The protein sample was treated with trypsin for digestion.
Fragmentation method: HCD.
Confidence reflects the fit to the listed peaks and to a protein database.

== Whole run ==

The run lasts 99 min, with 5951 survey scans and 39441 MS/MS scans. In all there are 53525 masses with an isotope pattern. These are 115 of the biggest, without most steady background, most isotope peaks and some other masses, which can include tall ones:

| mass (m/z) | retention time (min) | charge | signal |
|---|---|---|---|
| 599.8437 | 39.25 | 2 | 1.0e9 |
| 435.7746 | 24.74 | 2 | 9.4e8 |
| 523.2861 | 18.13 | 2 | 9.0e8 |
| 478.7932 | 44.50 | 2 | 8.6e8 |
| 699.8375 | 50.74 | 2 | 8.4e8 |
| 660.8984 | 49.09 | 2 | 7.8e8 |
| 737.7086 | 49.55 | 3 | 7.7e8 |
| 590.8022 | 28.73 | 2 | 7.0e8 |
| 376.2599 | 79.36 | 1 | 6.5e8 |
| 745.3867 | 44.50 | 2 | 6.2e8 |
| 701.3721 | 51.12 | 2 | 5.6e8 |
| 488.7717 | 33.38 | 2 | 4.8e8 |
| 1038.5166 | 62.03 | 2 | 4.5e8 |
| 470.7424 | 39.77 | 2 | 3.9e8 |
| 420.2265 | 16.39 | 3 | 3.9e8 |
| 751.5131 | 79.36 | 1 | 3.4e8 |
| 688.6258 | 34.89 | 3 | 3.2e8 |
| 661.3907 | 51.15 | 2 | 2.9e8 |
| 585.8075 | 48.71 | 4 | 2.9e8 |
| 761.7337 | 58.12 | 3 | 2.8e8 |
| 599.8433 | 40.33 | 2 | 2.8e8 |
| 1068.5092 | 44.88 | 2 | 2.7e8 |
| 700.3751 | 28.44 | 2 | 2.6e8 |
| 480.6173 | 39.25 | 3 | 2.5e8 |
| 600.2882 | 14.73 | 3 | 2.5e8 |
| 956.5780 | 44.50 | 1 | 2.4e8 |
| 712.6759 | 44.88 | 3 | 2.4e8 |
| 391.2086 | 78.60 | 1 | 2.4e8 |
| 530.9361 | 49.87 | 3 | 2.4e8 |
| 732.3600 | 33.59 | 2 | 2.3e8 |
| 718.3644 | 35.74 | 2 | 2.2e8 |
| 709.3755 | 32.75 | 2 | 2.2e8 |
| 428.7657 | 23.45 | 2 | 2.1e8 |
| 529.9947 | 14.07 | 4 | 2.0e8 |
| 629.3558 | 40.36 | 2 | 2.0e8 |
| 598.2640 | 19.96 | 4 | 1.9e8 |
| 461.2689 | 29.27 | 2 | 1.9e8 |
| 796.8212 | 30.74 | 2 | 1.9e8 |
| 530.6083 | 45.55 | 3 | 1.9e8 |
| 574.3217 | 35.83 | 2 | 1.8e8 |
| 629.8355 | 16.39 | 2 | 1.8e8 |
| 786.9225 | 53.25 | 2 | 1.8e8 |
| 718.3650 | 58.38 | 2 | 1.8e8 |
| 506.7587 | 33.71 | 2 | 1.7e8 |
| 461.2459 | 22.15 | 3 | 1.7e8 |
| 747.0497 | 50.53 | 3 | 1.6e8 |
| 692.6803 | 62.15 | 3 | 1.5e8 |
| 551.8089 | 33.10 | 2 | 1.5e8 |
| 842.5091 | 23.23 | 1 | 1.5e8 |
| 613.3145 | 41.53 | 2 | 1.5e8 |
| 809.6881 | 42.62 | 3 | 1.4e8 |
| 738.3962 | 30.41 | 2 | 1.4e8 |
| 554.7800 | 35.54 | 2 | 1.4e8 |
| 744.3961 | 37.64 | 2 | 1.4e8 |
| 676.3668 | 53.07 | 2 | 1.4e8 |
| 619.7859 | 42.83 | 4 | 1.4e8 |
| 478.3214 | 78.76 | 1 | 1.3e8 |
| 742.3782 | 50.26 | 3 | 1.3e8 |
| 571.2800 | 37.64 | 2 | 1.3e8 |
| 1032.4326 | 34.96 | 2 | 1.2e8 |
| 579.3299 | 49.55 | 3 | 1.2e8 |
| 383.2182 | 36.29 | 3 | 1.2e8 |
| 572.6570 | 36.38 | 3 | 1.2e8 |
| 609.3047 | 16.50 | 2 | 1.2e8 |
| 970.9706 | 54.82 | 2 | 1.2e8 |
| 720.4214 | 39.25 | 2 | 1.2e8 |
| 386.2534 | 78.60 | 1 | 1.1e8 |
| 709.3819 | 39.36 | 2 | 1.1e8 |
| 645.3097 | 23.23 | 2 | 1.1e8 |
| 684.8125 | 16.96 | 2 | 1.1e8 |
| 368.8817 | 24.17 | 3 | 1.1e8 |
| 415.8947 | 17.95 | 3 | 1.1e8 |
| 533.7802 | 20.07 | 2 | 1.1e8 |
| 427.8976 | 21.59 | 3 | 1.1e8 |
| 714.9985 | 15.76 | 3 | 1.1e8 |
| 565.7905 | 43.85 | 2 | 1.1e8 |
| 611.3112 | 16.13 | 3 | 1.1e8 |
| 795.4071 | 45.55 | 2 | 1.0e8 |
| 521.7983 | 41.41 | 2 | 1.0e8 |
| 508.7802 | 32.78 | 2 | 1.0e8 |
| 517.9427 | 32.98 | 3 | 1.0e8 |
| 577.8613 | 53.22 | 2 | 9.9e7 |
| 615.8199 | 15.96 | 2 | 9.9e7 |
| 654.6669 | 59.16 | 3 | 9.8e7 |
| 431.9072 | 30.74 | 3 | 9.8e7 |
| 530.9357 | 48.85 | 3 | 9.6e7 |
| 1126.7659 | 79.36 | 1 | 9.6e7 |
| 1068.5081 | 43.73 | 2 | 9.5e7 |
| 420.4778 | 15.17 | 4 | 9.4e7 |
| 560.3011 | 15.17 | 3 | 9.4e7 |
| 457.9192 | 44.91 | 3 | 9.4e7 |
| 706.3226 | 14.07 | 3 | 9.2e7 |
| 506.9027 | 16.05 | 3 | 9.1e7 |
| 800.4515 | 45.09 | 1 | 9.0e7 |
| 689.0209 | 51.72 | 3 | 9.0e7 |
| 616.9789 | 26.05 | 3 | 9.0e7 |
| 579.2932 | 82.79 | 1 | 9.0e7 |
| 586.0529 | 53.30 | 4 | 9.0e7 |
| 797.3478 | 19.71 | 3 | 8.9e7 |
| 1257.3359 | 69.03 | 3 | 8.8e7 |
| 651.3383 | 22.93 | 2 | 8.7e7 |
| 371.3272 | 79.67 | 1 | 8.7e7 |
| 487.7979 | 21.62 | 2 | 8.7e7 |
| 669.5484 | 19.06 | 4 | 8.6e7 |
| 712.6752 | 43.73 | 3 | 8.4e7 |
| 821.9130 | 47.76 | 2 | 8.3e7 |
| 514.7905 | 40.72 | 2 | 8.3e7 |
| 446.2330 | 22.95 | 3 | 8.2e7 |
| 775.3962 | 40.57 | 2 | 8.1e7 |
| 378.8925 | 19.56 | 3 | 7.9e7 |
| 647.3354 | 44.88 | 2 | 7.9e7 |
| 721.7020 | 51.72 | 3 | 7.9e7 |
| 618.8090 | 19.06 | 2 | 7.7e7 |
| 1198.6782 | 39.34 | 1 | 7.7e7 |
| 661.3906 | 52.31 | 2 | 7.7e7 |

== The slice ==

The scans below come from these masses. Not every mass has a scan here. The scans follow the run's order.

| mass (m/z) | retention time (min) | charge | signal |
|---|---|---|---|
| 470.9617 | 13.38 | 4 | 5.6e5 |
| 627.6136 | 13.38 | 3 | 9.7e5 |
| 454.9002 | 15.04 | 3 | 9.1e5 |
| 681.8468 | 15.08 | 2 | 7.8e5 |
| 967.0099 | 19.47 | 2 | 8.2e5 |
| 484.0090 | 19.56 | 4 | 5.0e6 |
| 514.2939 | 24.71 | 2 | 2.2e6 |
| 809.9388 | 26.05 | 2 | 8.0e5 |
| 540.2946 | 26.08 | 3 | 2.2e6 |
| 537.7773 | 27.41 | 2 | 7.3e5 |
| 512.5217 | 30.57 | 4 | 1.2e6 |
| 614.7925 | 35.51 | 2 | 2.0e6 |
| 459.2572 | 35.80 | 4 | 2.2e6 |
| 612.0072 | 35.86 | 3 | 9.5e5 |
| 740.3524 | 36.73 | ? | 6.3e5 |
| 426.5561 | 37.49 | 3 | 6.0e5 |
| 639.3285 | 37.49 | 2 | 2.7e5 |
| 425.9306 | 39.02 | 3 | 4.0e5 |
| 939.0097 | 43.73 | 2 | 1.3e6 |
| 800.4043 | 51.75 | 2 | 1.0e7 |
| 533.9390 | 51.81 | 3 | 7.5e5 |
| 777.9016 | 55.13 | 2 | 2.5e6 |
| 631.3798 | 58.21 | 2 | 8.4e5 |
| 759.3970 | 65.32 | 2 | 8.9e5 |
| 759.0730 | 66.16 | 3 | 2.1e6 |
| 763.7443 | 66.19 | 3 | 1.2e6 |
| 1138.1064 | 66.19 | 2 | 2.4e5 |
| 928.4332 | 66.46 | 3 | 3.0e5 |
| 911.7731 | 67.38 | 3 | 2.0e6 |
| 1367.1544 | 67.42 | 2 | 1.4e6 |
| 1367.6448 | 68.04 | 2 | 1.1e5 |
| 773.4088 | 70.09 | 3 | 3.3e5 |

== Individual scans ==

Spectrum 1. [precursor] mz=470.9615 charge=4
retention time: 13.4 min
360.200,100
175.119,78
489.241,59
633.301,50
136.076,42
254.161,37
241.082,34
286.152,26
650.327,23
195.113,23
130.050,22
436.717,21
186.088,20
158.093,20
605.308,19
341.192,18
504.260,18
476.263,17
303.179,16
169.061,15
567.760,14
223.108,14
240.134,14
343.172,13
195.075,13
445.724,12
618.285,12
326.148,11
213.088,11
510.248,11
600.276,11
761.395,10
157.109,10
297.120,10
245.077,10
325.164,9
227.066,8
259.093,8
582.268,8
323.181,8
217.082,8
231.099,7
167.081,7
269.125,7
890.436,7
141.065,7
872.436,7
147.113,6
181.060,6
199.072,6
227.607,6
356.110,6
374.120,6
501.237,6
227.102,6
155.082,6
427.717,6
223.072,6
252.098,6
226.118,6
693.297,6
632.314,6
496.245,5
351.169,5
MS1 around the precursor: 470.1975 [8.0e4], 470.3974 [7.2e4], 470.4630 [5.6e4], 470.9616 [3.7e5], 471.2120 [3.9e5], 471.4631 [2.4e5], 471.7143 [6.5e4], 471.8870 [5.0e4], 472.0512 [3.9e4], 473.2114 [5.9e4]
Match: RPSYEKEEDEEEGQR, almost certain, 99%
Marked peaks: immonium Y 136.076 | y1-H2O 157.109 | y1-NH3 158.093 | y1 175.119 | GQ internal 186.088 | ED-CO internal 217.082 | ED-H2O internal 227.066 | EE-CO internal 231.099 | EE-H2O internal 241.082 | ED internal 245.077 | b2 254.161 | EE internal 259.093 | y2-NH3 286.152 | y2 303.179 | b3-H2O 323.181 | b3 341.192 | y3-NH3 343.172 | EED-H2O internal 356.110 | y3 360.200 | EED internal 374.120 | b7-H2O++ 436.717 | b7++ 445.724 | a4 476.263 | y4 489.241 | b8-H2O++ 501.237 | b4 504.260 | b8++ 510.248 | b9++ 567.760 | y5-H2O 600.276 | a5 605.308 | y5 618.285 | b5 633.301 | b6 761.395 | b7-H2O 872.436 | b7 890.436

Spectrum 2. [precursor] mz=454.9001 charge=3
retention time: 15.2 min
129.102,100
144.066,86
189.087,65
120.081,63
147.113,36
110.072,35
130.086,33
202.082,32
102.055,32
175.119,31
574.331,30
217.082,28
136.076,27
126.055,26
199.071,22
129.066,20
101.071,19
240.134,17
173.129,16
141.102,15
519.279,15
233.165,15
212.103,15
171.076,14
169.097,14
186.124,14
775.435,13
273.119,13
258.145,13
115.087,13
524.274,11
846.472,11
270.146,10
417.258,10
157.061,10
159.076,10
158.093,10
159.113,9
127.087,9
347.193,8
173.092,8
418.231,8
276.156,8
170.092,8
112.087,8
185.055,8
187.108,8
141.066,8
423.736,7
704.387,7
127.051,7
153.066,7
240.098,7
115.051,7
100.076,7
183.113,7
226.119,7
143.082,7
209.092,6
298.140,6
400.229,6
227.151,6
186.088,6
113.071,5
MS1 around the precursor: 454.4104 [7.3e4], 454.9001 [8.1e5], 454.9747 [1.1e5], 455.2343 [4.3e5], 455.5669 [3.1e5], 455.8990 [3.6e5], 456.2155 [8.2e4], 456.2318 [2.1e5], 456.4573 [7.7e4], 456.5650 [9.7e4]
Match: DTVSNAAK[+57.0215]TAAEK, highly likely, 90%
Marked peaks: immonium E 102.055 | y1-H2O 129.102 | y1-NH3 130.086 | y1 147.113 | a2 189.087 | b2-H2O 199.071 | b2 217.082 | y2-H2O 258.145 | SNA internal 273.119 | y2 276.156 | b3-H2O 298.140 | y3 347.193 | y4 418.231 | y8++ 423.736 | y5 519.279 | y10++ 524.274 | y6 704.387 | y7 775.435 | y8 846.472

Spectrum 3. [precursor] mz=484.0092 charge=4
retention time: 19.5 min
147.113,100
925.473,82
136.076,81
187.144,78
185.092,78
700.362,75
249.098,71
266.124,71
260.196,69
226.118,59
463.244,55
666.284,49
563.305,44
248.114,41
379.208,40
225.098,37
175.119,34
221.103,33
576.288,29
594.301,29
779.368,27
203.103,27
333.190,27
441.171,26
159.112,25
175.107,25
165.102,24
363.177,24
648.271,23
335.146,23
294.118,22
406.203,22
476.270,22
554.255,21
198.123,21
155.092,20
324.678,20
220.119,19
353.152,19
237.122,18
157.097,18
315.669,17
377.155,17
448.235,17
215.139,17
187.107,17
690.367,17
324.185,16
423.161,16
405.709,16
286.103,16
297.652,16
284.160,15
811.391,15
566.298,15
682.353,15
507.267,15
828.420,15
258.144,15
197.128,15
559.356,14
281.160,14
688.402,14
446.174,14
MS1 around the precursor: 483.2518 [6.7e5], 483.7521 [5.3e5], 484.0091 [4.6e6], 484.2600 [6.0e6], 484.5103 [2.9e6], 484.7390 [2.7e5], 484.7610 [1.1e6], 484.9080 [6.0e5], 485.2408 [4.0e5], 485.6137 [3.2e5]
Match: LQHQSVTTLPQHSSEIK, almost certain, 99%
Marked peaks: y1 147.113 | y2 260.196 | b5++ 297.652 | PQH internal 363.177 | b3 379.208 | y7-H2O++ 405.709 | y7-NH3++ 406.203 | HSSE internal 441.171 | b8++ 448.235 | y8++ 463.244 | y4 476.270 | b4 507.267 | y5 563.305 | b5-H2O 576.288 | b5 594.301 | PQHSSE internal 666.284 | y6-H2O 682.353 | y6 700.362 | y7-NH3 811.391 | y7 828.420 | y8 925.473

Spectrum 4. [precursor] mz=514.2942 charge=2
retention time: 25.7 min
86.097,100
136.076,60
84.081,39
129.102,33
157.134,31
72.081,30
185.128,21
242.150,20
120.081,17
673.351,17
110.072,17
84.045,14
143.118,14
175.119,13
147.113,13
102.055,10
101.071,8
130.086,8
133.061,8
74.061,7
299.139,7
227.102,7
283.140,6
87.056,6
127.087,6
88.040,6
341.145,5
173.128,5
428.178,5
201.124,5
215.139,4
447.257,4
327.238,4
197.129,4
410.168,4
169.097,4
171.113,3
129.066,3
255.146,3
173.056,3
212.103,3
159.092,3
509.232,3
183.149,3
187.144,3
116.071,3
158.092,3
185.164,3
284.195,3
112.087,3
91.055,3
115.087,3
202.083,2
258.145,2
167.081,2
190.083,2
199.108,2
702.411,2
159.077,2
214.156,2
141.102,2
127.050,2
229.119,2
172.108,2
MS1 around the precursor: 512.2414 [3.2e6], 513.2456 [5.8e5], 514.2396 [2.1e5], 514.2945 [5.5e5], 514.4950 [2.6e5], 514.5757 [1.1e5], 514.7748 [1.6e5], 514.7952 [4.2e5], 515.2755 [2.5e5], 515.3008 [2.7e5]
Match: ALGIPENSVK, almost certain, 98%
Marked peaks: immonium V 72.081 | immonium E-H2O 84.045 | immonium K-NH3 84.081 | immonium L/I 86.097 | immonium N 87.056 | immonium E 102.055 | y1-H2O 129.102 | y1-NH3 130.086 | y1 147.113 | a2 157.134 | b2 185.128 | a3 214.156 | b3 242.150 | LGI internal 284.195 | PEN internal 341.145 | PENS internal 428.178 | y4 447.257 | y6 673.351

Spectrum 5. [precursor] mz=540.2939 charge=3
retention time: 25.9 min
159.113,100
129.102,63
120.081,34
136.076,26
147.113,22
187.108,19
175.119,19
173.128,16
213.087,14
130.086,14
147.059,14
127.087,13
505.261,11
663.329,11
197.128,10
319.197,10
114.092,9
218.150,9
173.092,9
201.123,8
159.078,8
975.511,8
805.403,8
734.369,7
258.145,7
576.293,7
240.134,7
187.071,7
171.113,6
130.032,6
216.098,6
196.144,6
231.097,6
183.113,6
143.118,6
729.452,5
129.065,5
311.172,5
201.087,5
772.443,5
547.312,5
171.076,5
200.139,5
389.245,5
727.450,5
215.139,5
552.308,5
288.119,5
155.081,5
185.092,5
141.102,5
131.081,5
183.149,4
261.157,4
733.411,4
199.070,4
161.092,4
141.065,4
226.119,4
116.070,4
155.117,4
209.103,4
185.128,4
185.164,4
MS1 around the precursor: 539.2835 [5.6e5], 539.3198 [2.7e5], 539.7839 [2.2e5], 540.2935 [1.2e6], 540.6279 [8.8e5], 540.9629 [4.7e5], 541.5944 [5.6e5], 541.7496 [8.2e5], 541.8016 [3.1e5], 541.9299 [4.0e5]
Match: SVETVKGLAASAGETAK, almost certain, 99%
Marked peaks: y1-H2O 129.102 | y1-NH3 130.086 | y1 147.113 | a2 159.113 | b2 187.108 | y2-H2O 200.139 | y2-NH3 201.123 | SAG internal 216.098 | y2 218.150 | GET internal 288.119 | y3 319.197 | y5 505.261 | y12++ 552.308 | y6 576.293 | y7 663.329 | y8 734.369 | y9 805.403 | y11 975.511

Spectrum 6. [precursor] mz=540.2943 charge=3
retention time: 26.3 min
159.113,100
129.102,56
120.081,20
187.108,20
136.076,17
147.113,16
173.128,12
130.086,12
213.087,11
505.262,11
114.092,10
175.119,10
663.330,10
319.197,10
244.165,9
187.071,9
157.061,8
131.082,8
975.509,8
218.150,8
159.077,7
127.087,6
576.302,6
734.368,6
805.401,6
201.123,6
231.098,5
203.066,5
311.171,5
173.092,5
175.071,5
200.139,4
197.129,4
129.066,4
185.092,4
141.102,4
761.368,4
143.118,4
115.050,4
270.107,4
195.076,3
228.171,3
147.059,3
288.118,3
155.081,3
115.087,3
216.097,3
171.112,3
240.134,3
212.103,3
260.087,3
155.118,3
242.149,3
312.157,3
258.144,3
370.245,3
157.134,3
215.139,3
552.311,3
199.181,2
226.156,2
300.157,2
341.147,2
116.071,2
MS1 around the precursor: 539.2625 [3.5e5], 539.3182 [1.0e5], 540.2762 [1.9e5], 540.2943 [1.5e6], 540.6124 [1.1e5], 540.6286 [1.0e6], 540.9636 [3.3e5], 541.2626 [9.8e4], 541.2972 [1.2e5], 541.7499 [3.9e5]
The same precursor as scan 5 and at about the same time. Shared peaks include scan 5's y3, y5, y6, y7, y8, y9, y11 and y12++.
Match: SVETVKGLAASAGETAK, almost certain, 99%
Marked peaks: AG internal 129.066 | y1-H2O 129.102 | y1-NH3 130.086 | AS-CO internal 131.082 | GL-CO internal 143.118 | y1 147.113 | TA-H2O internal 155.081 | AS internal 159.077 | a2 159.113 | GL internal 171.112 | TA internal 173.092 | GE internal 187.071 | b2 187.108 | y2-H2O 200.139 | y2-NH3 201.123 | ET-H2O internal 213.087 | SAG internal 216.097 | y2 218.150 | VK internal 228.171 | ET internal 231.098 | GLA internal 242.149 | GET-H2O internal 270.107 | GET internal 288.118 | y3 319.197 | KGLA internal 370.245 | y5 505.262 | y12++ 552.311 | y6 576.302 | y7 663.330 | y8 734.368 | y9 805.401 | y11 975.509

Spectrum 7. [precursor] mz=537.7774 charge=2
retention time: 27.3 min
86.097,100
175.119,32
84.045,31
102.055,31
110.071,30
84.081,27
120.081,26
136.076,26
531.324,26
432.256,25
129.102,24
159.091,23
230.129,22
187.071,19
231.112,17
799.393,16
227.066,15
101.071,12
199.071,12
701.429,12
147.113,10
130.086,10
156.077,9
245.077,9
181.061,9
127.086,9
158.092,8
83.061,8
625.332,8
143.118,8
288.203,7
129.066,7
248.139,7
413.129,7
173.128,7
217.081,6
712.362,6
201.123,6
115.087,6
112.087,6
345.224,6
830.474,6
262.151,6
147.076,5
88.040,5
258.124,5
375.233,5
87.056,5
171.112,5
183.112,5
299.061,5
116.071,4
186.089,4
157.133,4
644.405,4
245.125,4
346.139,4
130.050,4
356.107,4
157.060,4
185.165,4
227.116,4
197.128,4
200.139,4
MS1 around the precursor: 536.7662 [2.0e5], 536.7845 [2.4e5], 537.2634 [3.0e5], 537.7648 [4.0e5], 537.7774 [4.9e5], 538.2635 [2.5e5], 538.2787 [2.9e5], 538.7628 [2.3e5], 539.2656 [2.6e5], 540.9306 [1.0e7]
Match: EDEGLVSGIR, almost certain, 99%
Marked peaks: immonium E-H2O 84.045 | immonium L/I 86.097 | immonium D 88.040 | a1 102.055 | immonium R-NH3 112.087 | y1-NH3 158.092 | y1 175.119 | a2 217.081 | b2-H2O 227.066 | b2 245.077 | y2 288.203 | y3 345.224 | b3-H2O 356.107 | b4-H2O 413.129 | y4 432.256 | y5 531.324 | y6 644.405 | y7 701.429 | y8 830.474
Apparently also in the isolation window: QFSSSYLSR/2 at m/z 537.76, with y2 262.151 | y3 375.233 | y5 625.332 | y6 712.362 | y7 799.393

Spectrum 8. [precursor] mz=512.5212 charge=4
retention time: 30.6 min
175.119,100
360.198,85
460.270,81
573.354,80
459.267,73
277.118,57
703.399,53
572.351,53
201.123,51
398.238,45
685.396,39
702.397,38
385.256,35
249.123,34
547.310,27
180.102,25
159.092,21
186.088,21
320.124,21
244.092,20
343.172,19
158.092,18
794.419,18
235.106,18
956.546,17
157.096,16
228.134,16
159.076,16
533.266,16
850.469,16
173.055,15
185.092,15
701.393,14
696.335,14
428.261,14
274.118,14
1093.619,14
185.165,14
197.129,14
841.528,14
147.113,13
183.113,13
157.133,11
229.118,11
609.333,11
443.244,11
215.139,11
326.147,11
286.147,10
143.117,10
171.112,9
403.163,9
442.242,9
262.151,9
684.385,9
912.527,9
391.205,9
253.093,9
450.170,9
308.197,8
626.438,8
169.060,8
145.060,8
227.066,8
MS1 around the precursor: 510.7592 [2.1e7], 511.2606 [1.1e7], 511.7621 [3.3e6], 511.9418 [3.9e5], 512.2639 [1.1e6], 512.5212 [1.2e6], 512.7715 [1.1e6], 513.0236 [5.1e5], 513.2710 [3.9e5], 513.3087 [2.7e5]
Match: SAIM[+15.9949]TTAYVHDNTIKPLR, highly likely, 90%
Marked peaks: y1-NH3 158.092 | b2 159.076 | y1 175.119 | y3 385.256 | y10+++ 398.238 | y9++ 547.310 | y5 626.438 | y7 841.528 | y8 956.546 | y9 1093.619

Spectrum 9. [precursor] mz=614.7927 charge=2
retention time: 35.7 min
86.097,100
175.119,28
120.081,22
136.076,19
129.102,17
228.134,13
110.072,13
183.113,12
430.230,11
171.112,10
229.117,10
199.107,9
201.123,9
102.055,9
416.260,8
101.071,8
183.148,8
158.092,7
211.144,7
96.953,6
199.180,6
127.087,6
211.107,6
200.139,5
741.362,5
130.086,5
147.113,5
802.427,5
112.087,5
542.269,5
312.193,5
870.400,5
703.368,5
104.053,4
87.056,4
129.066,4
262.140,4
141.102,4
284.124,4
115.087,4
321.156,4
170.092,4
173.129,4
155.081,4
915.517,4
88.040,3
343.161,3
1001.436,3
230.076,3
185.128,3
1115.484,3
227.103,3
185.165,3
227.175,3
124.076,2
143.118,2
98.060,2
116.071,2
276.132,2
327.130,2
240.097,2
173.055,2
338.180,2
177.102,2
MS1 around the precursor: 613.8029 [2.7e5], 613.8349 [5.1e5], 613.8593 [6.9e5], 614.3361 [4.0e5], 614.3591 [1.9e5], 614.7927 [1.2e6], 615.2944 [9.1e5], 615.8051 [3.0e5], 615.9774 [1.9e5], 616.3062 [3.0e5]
Match: INMEQAGFYR, almost certain, 99%
Marked peaks: immonium L/I 86.097 | immonium N 87.056 | immonium Q 101.071 | immonium E 102.055 | immonium M 104.053 | immonium R-NH3 112.087 | immonium F 120.081 | AG internal 129.066 | immonium Y 136.076 | y1-NH3 158.092 | y1 175.119 | a2 200.139 | b2-NH3 211.107 | b2 228.134 | AGF internal 276.132 | y2-NH3 321.156 | y2 338.180 | y4 542.269 | y6 741.362 | y7 870.400 | y8 1001.436 | y9 1115.484

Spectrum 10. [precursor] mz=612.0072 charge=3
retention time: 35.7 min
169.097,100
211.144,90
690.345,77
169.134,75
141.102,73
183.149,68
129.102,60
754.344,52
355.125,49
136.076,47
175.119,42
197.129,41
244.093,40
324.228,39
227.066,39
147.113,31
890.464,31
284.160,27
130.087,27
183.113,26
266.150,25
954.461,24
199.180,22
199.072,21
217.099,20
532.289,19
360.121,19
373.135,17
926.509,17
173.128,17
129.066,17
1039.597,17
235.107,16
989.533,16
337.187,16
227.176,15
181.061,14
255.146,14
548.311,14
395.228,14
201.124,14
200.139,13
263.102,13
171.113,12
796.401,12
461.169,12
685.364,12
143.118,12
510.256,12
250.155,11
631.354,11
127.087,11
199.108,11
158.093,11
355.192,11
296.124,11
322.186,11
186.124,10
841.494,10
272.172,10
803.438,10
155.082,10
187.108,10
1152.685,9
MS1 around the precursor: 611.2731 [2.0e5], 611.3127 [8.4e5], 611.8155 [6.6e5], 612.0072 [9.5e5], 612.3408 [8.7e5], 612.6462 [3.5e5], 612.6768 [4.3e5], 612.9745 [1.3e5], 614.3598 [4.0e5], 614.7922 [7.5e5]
Match: EDQVPLIIIQHTDGKK, highly likely, 90%
Marked peaks: y1-H2O 129.102 | y1-NH3 130.087 | y1 147.113 | b2-H2O 227.066 | b3-H2O 355.125 | b3 373.135 | y5 548.311 | y6 685.364 | y7-NH3 796.401 | y8 926.509 | y9 1039.597 | y10 1152.685

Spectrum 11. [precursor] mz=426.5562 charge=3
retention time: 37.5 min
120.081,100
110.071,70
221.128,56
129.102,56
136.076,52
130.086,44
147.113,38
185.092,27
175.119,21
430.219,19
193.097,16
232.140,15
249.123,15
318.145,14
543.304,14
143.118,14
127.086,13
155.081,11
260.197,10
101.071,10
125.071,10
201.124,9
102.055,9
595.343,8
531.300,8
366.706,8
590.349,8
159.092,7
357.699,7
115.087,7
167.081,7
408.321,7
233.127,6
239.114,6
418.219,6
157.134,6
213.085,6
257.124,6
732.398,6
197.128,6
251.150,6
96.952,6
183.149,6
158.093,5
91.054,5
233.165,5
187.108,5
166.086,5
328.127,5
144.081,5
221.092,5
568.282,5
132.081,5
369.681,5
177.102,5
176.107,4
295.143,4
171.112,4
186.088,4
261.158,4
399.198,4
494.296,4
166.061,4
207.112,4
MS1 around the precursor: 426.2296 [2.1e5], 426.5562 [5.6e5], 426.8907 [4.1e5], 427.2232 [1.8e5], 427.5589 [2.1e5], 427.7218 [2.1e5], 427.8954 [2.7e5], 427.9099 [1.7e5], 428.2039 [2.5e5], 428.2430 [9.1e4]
Match: DPGYIHTSFLK, almost certain, 99%
Marked peaks: immonium H 110.071 | immonium F 120.081 | PG-CO internal 127.086 | y1-H2O 129.102 | y1-NH3 130.086 | immonium Y 136.076 | y1 147.113 | PG internal 155.081 | a2 185.092 | GY-CO internal 193.097 | b2 213.085 | GY internal 221.092 | FL-CO internal 233.165 | HT internal 239.114 | IH internal 251.150 | y2 260.197 | FL internal 261.158 | PGY internal 318.145 | y6-H2O++ 357.699 | y6++ 366.706 | y4 494.296 | PGYIH internal 568.282 | y5 595.343 | y6 732.398

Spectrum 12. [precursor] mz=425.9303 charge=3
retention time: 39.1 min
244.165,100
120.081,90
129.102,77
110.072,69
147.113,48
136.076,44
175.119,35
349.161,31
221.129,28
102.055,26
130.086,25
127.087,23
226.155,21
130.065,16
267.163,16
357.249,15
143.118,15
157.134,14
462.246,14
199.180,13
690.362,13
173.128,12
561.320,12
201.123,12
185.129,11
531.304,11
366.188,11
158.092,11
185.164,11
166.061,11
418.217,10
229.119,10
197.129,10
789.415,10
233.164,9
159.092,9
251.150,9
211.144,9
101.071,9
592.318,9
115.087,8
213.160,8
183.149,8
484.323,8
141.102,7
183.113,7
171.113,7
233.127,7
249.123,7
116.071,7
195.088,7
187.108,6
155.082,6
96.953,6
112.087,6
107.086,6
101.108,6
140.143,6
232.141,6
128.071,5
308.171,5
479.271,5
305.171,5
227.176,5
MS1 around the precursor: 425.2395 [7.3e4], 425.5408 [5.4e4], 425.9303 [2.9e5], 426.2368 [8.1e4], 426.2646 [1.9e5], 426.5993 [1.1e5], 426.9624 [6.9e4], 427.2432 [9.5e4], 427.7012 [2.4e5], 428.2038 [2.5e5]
Match: K[+43.0058]GHLVEVILPK, more likely than not, 65%; else [+43.0058]-KGHLVEVILPK, less likely, 20%
Marked peaks for the first candidate: immonium K 101.108 | immonium E 102.055 | immonium H 110.072 | y1-H2O 129.102 | y1-NH3 130.086 | y1 147.113 | y2-H2O 226.155 | y2 244.165 | GHL internal 308.171 | b3-NH3 349.161 | y3 357.249 | b3 366.188 | b4-NH3 462.246 | b4 479.271 | b6-NH3 690.362

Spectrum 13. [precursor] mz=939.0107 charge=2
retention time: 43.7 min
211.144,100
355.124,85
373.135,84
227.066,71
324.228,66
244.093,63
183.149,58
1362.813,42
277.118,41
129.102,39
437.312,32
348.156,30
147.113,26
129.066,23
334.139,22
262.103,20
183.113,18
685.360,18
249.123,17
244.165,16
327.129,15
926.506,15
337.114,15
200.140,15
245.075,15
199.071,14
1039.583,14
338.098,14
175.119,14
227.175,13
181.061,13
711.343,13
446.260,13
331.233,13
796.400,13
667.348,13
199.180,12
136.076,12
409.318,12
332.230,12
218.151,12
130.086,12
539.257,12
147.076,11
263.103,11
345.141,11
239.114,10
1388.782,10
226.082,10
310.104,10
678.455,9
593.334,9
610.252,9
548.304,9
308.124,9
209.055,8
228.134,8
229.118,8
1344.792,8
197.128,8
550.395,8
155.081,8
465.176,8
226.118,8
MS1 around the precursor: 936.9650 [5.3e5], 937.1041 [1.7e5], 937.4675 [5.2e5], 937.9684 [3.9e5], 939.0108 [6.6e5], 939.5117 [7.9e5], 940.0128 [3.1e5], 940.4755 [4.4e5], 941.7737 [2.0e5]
Match: none found

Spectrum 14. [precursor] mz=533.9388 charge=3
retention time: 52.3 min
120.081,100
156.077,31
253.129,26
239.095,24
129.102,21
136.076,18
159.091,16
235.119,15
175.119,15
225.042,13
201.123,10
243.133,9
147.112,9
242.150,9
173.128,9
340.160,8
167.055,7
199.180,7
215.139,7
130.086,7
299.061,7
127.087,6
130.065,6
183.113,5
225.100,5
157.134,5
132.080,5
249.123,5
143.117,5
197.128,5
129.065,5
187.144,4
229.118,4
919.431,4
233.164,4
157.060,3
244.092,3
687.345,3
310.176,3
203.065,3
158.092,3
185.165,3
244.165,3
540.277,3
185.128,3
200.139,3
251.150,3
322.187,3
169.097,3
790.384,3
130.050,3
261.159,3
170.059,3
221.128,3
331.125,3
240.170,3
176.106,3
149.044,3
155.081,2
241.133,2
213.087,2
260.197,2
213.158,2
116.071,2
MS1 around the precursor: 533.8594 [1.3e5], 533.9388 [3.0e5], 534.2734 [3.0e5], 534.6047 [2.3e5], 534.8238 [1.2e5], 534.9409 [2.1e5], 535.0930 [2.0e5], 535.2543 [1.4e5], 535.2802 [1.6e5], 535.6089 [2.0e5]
Match: AGILESDQVFTVSPH, almost certain, 99%
Marked peaks: immonium F 120.081 | b2 129.065 | y1 156.077 | y2-H2O 235.119 | b3 242.150 | y2 253.129 | SDQ internal 331.125 | y3 340.160 | y5 540.277 | y6 687.345

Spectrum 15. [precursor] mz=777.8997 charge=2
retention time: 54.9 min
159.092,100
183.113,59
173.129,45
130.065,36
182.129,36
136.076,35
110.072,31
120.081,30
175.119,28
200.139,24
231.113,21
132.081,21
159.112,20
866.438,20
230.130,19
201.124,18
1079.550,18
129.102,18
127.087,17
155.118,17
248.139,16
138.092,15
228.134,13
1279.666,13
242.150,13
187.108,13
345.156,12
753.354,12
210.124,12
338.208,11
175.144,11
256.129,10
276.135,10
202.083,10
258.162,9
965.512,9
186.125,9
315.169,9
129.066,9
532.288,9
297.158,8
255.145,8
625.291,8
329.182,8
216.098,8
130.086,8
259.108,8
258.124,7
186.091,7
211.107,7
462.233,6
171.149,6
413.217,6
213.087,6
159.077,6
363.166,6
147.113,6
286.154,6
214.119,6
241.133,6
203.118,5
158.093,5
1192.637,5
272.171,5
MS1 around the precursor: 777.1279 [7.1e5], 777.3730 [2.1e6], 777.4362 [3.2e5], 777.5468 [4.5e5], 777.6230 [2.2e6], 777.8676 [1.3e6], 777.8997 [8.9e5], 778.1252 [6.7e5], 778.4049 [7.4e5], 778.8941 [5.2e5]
Match: QFSINVLQYSAER, almost certain, 99%
Marked peaks: immonium F 120.081 | immonium Y 136.076 | y1-NH3 158.093 | y1 175.119 | a2 248.139 | b2-H2O 258.124 | b2-NH3 259.108 | b2 276.135 | y2-H2O 286.154 | SIN-H2O internal 297.158 | SIN internal 315.169 | b3-H2O 345.156 | b3 363.166 | y4 462.233 | y5 625.291 | y6 753.354 | y7 866.438 | y8 965.512 | y9 1079.550 | y10 1192.637 | y11 1279.666

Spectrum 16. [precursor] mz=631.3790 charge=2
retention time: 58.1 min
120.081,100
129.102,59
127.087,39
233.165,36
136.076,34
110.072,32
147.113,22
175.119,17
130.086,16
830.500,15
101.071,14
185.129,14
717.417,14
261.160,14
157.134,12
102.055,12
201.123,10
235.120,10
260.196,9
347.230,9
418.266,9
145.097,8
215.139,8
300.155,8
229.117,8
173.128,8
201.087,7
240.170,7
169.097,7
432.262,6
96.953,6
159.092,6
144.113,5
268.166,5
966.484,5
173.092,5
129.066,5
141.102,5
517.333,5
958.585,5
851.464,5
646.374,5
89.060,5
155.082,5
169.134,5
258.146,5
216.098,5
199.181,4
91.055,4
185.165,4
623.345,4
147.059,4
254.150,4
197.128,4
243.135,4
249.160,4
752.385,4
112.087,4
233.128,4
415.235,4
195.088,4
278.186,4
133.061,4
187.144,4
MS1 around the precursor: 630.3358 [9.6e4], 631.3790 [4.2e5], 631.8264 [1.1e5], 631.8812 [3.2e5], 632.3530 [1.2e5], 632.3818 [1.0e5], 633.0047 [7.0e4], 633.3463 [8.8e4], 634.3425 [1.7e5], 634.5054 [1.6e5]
Match: LFK[+43.0058]LAEVASLK, highly likely, 85%
Marked peaks: immonium E 102.055 | immonium F 120.081 | y1-H2O 129.102 | y1-NH3 130.086 | y1 147.113 | a2 233.165 | VAS internal 258.146 | y2 260.196 | b2 261.160 | AEV internal 300.155 | y3 347.230 | b3-NH3 415.235 | y4 418.266 | b3 432.262 | y5 517.333 | y6 646.374 | y7 717.417 | y8 830.500

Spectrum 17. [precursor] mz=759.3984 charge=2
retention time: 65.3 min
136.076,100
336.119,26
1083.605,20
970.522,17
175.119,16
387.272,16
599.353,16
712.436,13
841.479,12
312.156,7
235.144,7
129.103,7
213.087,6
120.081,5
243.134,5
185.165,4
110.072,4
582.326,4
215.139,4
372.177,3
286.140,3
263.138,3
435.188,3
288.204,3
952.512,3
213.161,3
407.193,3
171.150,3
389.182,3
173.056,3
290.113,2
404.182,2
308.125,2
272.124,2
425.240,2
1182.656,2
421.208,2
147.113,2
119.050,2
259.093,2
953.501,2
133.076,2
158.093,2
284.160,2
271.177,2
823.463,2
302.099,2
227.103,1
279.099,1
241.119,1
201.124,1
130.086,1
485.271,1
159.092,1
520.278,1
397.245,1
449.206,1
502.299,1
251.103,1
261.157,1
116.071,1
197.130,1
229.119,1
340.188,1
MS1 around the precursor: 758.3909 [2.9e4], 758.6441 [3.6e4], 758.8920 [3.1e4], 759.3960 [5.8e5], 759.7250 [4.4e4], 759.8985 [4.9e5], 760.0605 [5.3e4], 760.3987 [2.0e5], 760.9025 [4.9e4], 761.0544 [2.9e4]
Match: GDYVLEELPDVLR, almost certain, 99%
Marked peaks: immonium Y 136.076 | y1-NH3 158.093 | b2 173.056 | y1 175.119 | VL-CO internal 185.165 | PD internal 213.087 | VL internal 213.161 | LE-CO internal 215.139 | YV-CO internal 235.144 | LE internal 243.134 | DY-CO internal 251.103 | EE internal 259.093 | YV internal 263.138 | y2-NH3 271.177 | DY internal 279.099 | y2 288.204 | a3 308.125 | PDV internal 312.156 | b3 336.119 | ELP internal 340.188 | LEE internal 372.177 | y3 387.272 | a4 407.193 | LPDV internal 425.240 | b4 435.188 | y4-NH3 485.271 | y4 502.299 | y5-NH3 582.326 | y5 599.353 | y6 712.436 | y7-H2O 823.463 | y7 841.479 | y8-H2O 952.512 | y8-NH3 953.501 | y8 970.522 | y9 1083.605

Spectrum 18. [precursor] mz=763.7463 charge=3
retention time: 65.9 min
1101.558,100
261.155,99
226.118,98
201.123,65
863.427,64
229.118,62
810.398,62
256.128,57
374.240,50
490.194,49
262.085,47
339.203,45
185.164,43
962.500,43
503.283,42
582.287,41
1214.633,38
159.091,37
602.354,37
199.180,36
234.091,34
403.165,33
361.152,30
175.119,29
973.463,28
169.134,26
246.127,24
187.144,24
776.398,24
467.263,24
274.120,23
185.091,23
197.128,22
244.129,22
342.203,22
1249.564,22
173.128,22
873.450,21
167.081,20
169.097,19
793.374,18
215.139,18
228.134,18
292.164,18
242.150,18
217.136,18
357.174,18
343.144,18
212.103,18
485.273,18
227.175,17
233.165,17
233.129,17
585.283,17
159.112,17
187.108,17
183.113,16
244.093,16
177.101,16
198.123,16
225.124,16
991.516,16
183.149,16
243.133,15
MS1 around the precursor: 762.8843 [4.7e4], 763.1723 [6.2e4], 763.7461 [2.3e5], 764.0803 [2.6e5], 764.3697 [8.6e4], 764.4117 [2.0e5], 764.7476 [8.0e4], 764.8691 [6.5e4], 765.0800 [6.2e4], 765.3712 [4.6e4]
Match: KYPQLQDLDILVSC[+71.0371]VEINK, highly likely, 90%
Marked peaks: y2-NH3 244.129 | y2 261.155 | b2 292.164 | PQL internal 339.203 | LDI internal 342.203 | VSC[+71.0371]-H2O internal 343.144 | LQD internal 357.174 | VSC[+71.0371] internal 361.152 | y3 374.240 | C[+71.0371]VE internal 403.165 | PQLQ internal 467.263 | y4-H2O 485.273 | SC[+71.0371]VE internal 490.194 | y4 503.283 | PQLQD internal 582.287 | y5 602.354 | y6 776.398 | y7 863.427 | b7 873.450 | y8 962.500 | b9 1101.558 | b10 1214.633

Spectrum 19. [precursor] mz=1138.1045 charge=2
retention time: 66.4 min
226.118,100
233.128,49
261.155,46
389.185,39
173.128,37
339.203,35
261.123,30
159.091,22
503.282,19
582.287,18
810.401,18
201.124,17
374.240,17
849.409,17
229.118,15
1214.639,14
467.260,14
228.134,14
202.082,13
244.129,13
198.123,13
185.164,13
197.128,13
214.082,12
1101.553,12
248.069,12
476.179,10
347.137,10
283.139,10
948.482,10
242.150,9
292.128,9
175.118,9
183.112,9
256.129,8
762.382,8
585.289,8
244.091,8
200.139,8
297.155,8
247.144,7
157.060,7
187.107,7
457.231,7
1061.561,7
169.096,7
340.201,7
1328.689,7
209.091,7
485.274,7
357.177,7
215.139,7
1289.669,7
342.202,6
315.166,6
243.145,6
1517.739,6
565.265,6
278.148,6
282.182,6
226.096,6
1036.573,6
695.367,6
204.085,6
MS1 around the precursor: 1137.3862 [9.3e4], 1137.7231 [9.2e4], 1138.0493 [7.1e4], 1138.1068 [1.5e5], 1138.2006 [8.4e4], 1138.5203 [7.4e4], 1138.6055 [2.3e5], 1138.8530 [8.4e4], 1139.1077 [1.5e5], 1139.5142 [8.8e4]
Against scan 18, this peptide measures about 14.02 Da lighter. Shared peaks include scan 18's b9, b10, y2, y3 and y4. Shifted by that mass: that scan's y6 to 762.382, y7 to 849.409, y8 to 948.482.
Match: KYPQLQDLDILVSC[+57.0215]VEINK, almost certain, 99%
Marked peaks: y2-H2O 243.145 | y2-NH3 244.129 | y2 261.155 | y3 374.240 | y4-H2O 485.274 | y4 503.282 | y6 762.382 | y7 849.409 | y8 948.482 | y9 1061.561 | b9 1101.553 | b10 1214.639 | y11 1289.669

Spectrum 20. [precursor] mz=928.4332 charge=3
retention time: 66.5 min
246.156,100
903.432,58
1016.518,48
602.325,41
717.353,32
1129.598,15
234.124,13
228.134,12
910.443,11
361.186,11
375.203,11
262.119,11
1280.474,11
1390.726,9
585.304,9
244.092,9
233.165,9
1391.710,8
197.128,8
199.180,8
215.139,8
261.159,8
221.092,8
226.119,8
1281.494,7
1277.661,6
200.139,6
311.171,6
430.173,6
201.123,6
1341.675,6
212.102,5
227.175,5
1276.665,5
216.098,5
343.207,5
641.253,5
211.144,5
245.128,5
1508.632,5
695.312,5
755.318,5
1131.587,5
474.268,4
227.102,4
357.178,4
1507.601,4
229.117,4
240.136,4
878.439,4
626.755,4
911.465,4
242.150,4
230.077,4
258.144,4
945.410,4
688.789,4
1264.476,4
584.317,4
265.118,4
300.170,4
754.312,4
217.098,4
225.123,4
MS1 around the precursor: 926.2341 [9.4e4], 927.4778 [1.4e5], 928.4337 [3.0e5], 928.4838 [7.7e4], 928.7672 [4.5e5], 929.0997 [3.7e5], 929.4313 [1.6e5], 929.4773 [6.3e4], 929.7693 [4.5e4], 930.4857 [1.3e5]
Match: YGNNNSYGHDSAINFLLWDQLDAR, almost certain, 99%
Marked peaks: LL-CO internal 199.180 | IN-CO internal 200.139 | LD-CO internal 201.123 | DQ-CO internal 216.098 | b2 221.092 | LL internal 227.175 | IN internal 228.134 | LD internal 229.117 | FL-CO internal 233.165 | NF-CO internal 234.124 | QL internal 242.150 | DQ internal 244.092 | y2 246.156 | FL internal 261.159 | NF internal 262.119 | LW internal 300.170 | DQL internal 357.178 | y3 361.186 | INF internal 375.203 | WDQ internal 430.173 | y4 474.268 | y5-H2O 584.317 | y5-NH3 585.304 | y5 602.325 | y6 717.353 | b14++ 754.312 | y7 903.432 | y8 1016.518 | y9 1129.598 | y10 1276.665 | y10 isotope 1277.661 | y11 1390.726

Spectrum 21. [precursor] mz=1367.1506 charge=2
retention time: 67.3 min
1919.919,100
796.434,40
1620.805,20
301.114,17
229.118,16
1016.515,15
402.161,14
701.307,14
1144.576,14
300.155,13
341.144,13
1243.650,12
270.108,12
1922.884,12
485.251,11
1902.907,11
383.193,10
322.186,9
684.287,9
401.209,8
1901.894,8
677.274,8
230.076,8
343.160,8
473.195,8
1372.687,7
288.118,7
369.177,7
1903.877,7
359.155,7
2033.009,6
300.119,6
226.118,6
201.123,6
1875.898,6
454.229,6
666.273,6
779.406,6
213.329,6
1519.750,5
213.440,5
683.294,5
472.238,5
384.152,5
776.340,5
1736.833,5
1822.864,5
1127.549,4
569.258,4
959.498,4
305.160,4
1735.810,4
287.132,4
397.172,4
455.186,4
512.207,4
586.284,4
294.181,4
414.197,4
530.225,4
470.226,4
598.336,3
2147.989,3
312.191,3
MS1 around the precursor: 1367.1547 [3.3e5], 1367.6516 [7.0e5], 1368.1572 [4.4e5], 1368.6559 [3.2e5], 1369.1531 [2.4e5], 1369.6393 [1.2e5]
Match: LDATANDIPSDTFEVQGYPTLYFR, almost certain, 99%
Marked peaks: a2 201.123 | b2 229.118 | ND internal 230.076 | DAT-H2O internal 270.108 | TAN internal 287.132 | DAT internal 288.118 | PTL-H2O internal 294.181 | PSD internal 300.119 | b3 300.155 | AND internal 301.114 | y2-NH3 305.160 | PTL internal 312.191 | y2 322.186 | NDI internal 343.160 | DATA internal 359.155 | b4-H2O 383.193 | b4 401.209 | TAND internal 402.161 | ANDI internal 414.197 | b5-H2O 454.229 | b5 472.238 | y3 485.251 | b6-NH3 569.258 | b6 586.284 | y4 598.336 | PSDTFE internal 677.274 | b7-H2O 683.294 | b7-NH3 684.287 | b7 701.307 | y6-NH3 779.406 | y6 796.434 | y7 959.498 | y8 1016.515 | y9-NH3 1127.549 | y9 1144.576 | y10 1243.650 | y11 1372.687 | y12 1519.750 | y13 1620.805 | y14 1735.810 | y15 1822.864 | y16-H2O 1901.894 | y16-NH3 1902.907 | y16 1919.919 | y17 2033.009

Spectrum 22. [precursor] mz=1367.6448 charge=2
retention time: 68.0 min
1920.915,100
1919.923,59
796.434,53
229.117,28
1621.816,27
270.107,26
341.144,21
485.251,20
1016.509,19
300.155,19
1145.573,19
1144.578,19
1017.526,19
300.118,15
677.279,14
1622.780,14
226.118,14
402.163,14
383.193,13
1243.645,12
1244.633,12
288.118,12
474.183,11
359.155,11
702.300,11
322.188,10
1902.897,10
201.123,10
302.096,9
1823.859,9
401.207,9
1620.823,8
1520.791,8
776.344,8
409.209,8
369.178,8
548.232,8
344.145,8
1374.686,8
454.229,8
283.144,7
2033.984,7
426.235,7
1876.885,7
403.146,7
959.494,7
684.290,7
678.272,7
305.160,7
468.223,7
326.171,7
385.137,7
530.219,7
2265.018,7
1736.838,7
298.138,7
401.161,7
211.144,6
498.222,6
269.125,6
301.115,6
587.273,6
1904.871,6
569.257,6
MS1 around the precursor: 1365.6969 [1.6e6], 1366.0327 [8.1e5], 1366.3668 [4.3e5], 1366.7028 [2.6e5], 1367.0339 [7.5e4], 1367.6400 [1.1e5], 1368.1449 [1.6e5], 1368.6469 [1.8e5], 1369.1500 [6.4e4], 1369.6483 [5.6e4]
Match: LDATAN[+0.9840]DIPSDTFEVQGYPTLYFR, about even, 50%; else LDATANDIPSDTFEVQ[+0.9840]GYPTLYFR, about even, 45%
Marked peaks for the first candidate: a2 201.123 | b2 229.117 | DAT-H2O internal 270.107 | DAT internal 288.118 | PSD internal 300.118 | b3 300.155 | AN[+0.9840]D internal 302.096 | y2-NH3 305.160 | y2 322.188 | DIP internal 326.171 | N[+0.9840]DI internal 344.145 | DATA internal 359.155 | b4-H2O 383.193 | b4 401.207 | TAN[+0.9840]D internal 403.146 | b5-H2O 454.229 | y3-NH3 468.223 | y3 485.251 | PSDTF internal 548.232 | b6-H2O 569.257 | b6 587.273 | PSDTFE internal 677.279 | b7-H2O 684.290 | b7 702.300 | y6 796.434 | y7 959.494 | y8 1016.509 | y9 1144.578 | y9 isotope 1145.573 | y10 1243.645 | y13 1620.823 | y16-NH3 1902.897 | y16 1919.923 | y16 isotope 1920.915

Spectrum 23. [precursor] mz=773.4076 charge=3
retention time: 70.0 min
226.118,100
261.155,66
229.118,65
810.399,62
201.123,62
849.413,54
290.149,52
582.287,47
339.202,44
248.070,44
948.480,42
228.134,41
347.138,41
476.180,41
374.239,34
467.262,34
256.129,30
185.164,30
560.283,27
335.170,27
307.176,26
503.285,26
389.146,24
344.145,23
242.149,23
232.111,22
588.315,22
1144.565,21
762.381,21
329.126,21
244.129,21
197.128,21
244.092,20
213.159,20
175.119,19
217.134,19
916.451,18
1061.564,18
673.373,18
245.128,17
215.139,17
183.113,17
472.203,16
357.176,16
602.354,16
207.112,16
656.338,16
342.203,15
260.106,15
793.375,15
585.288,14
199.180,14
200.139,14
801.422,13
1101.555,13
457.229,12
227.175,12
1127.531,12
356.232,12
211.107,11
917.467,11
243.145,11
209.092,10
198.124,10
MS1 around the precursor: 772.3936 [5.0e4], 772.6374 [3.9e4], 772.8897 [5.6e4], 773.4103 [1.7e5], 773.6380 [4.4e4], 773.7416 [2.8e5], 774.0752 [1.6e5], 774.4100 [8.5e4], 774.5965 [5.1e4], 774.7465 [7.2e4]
Relative to scan 19, the neutral mass is about 43.01 Da heavier. The peaks in common include that scan's y2, y3, y4, y6, y7, y8 and y9. Shifted by that mass: that scan's b9 to 1144.565.
Match: K[+43.0058]YPQLQDLDILVSC[+57.0215]VEINK, about even, 60%; else [+43.0058]-KYPQLQDLDILVSC[+57.0215]VEINK, less likely, 30%
Marked peaks for the first candidate: y2-H2O 243.145 | y2-NH3 244.129 | y2 261.155 | a2 307.176 | VSC[+57.0215]-H2O internal 329.126 | b2 335.170 | PQL internal 339.202 | LDI internal 342.203 | DLD internal 344.145 | VSC[+57.0215] internal 347.138 | y3-H2O 356.232 | LQD internal 357.176 | y3 374.239 | C[+57.0215]VE internal 389.146 | DLDI internal 457.229 | PQLQ internal 467.262 | QDLD internal 472.203 | SC[+57.0215]VE internal 476.180 | y4 503.285 | b4 560.283 | PQLQD internal 582.287 | y5 602.354 | b5-NH3 656.338 | b5 673.373 | y6 762.381 | b6 801.422 | y7 849.413 | b7 916.451 | y8 948.480 | y9 1061.564 | b9-NH3 1127.531 | b9 1144.565

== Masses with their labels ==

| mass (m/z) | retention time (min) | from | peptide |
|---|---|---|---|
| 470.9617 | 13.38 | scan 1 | RPSYEKEEDEEEGQR |
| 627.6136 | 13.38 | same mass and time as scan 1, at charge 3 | RPSYEKEEDEEEGQR |
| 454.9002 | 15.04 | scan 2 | DTVSNAAK[+57.0215]TAAEK |
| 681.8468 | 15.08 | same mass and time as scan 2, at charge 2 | DTVSNAAK[+57.0215]TAAEK |
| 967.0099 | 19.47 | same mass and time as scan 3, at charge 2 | LQHQSVTTLPQHSSEIK |
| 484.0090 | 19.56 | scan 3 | LQHQSVTTLPQHSSEIK |
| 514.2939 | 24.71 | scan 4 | ALGIPENSVK |
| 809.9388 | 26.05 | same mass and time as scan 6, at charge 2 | SVETVKGLAASAGETAK |
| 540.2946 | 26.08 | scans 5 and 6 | SVETVKGLAASAGETAK |
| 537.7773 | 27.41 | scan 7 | EDEGLVSGIR |
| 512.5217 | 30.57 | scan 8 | SAIM[+15.9949]TTAYVHDNTIKPLR |
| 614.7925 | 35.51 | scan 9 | INMEQAGFYR |
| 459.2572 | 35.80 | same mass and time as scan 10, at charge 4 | EDQVPLIIIQHTDGKK |
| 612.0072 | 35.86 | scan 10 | EDQVPLIIIQHTDGKK |
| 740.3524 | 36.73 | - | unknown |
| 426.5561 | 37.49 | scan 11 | DPGYIHTSFLK |
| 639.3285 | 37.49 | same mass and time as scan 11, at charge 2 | DPGYIHTSFLK |
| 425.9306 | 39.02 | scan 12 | K[+43.0058]GHLVEVILPK (site uncertain) |
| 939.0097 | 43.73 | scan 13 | unknown |
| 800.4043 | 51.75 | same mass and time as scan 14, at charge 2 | AGILESDQVFTVSPH |
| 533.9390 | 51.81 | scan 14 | AGILESDQVFTVSPH |
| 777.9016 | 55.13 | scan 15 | QFSINVLQYSAER |
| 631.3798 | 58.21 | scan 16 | LFK[+43.0058]LAEVASLK |
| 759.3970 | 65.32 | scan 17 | GDYVLEELPDVLR |
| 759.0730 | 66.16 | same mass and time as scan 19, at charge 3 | KYPQLQDLDILVSC[+57.0215]VEINK |
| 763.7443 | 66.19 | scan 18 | KYPQLQDLDILVSC[+71.0371]VEINK |
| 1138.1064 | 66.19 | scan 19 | KYPQLQDLDILVSC[+57.0215]VEINK |
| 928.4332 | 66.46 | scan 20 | YGNNNSYGHDSAINFLLWDQLDAR |
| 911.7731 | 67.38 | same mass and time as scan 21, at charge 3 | LDATANDIPSDTFEVQGYPTLYFR |
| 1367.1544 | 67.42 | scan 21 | LDATANDIPSDTFEVQGYPTLYFR |
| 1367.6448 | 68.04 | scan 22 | LDATAN[+0.9840]DIPSDTFEVQGYPTLYFR (site uncertain) |
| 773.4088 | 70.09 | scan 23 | K[+43.0058]YPQLQDLDILVSC[+57.0215]VEINK (site uncertain) |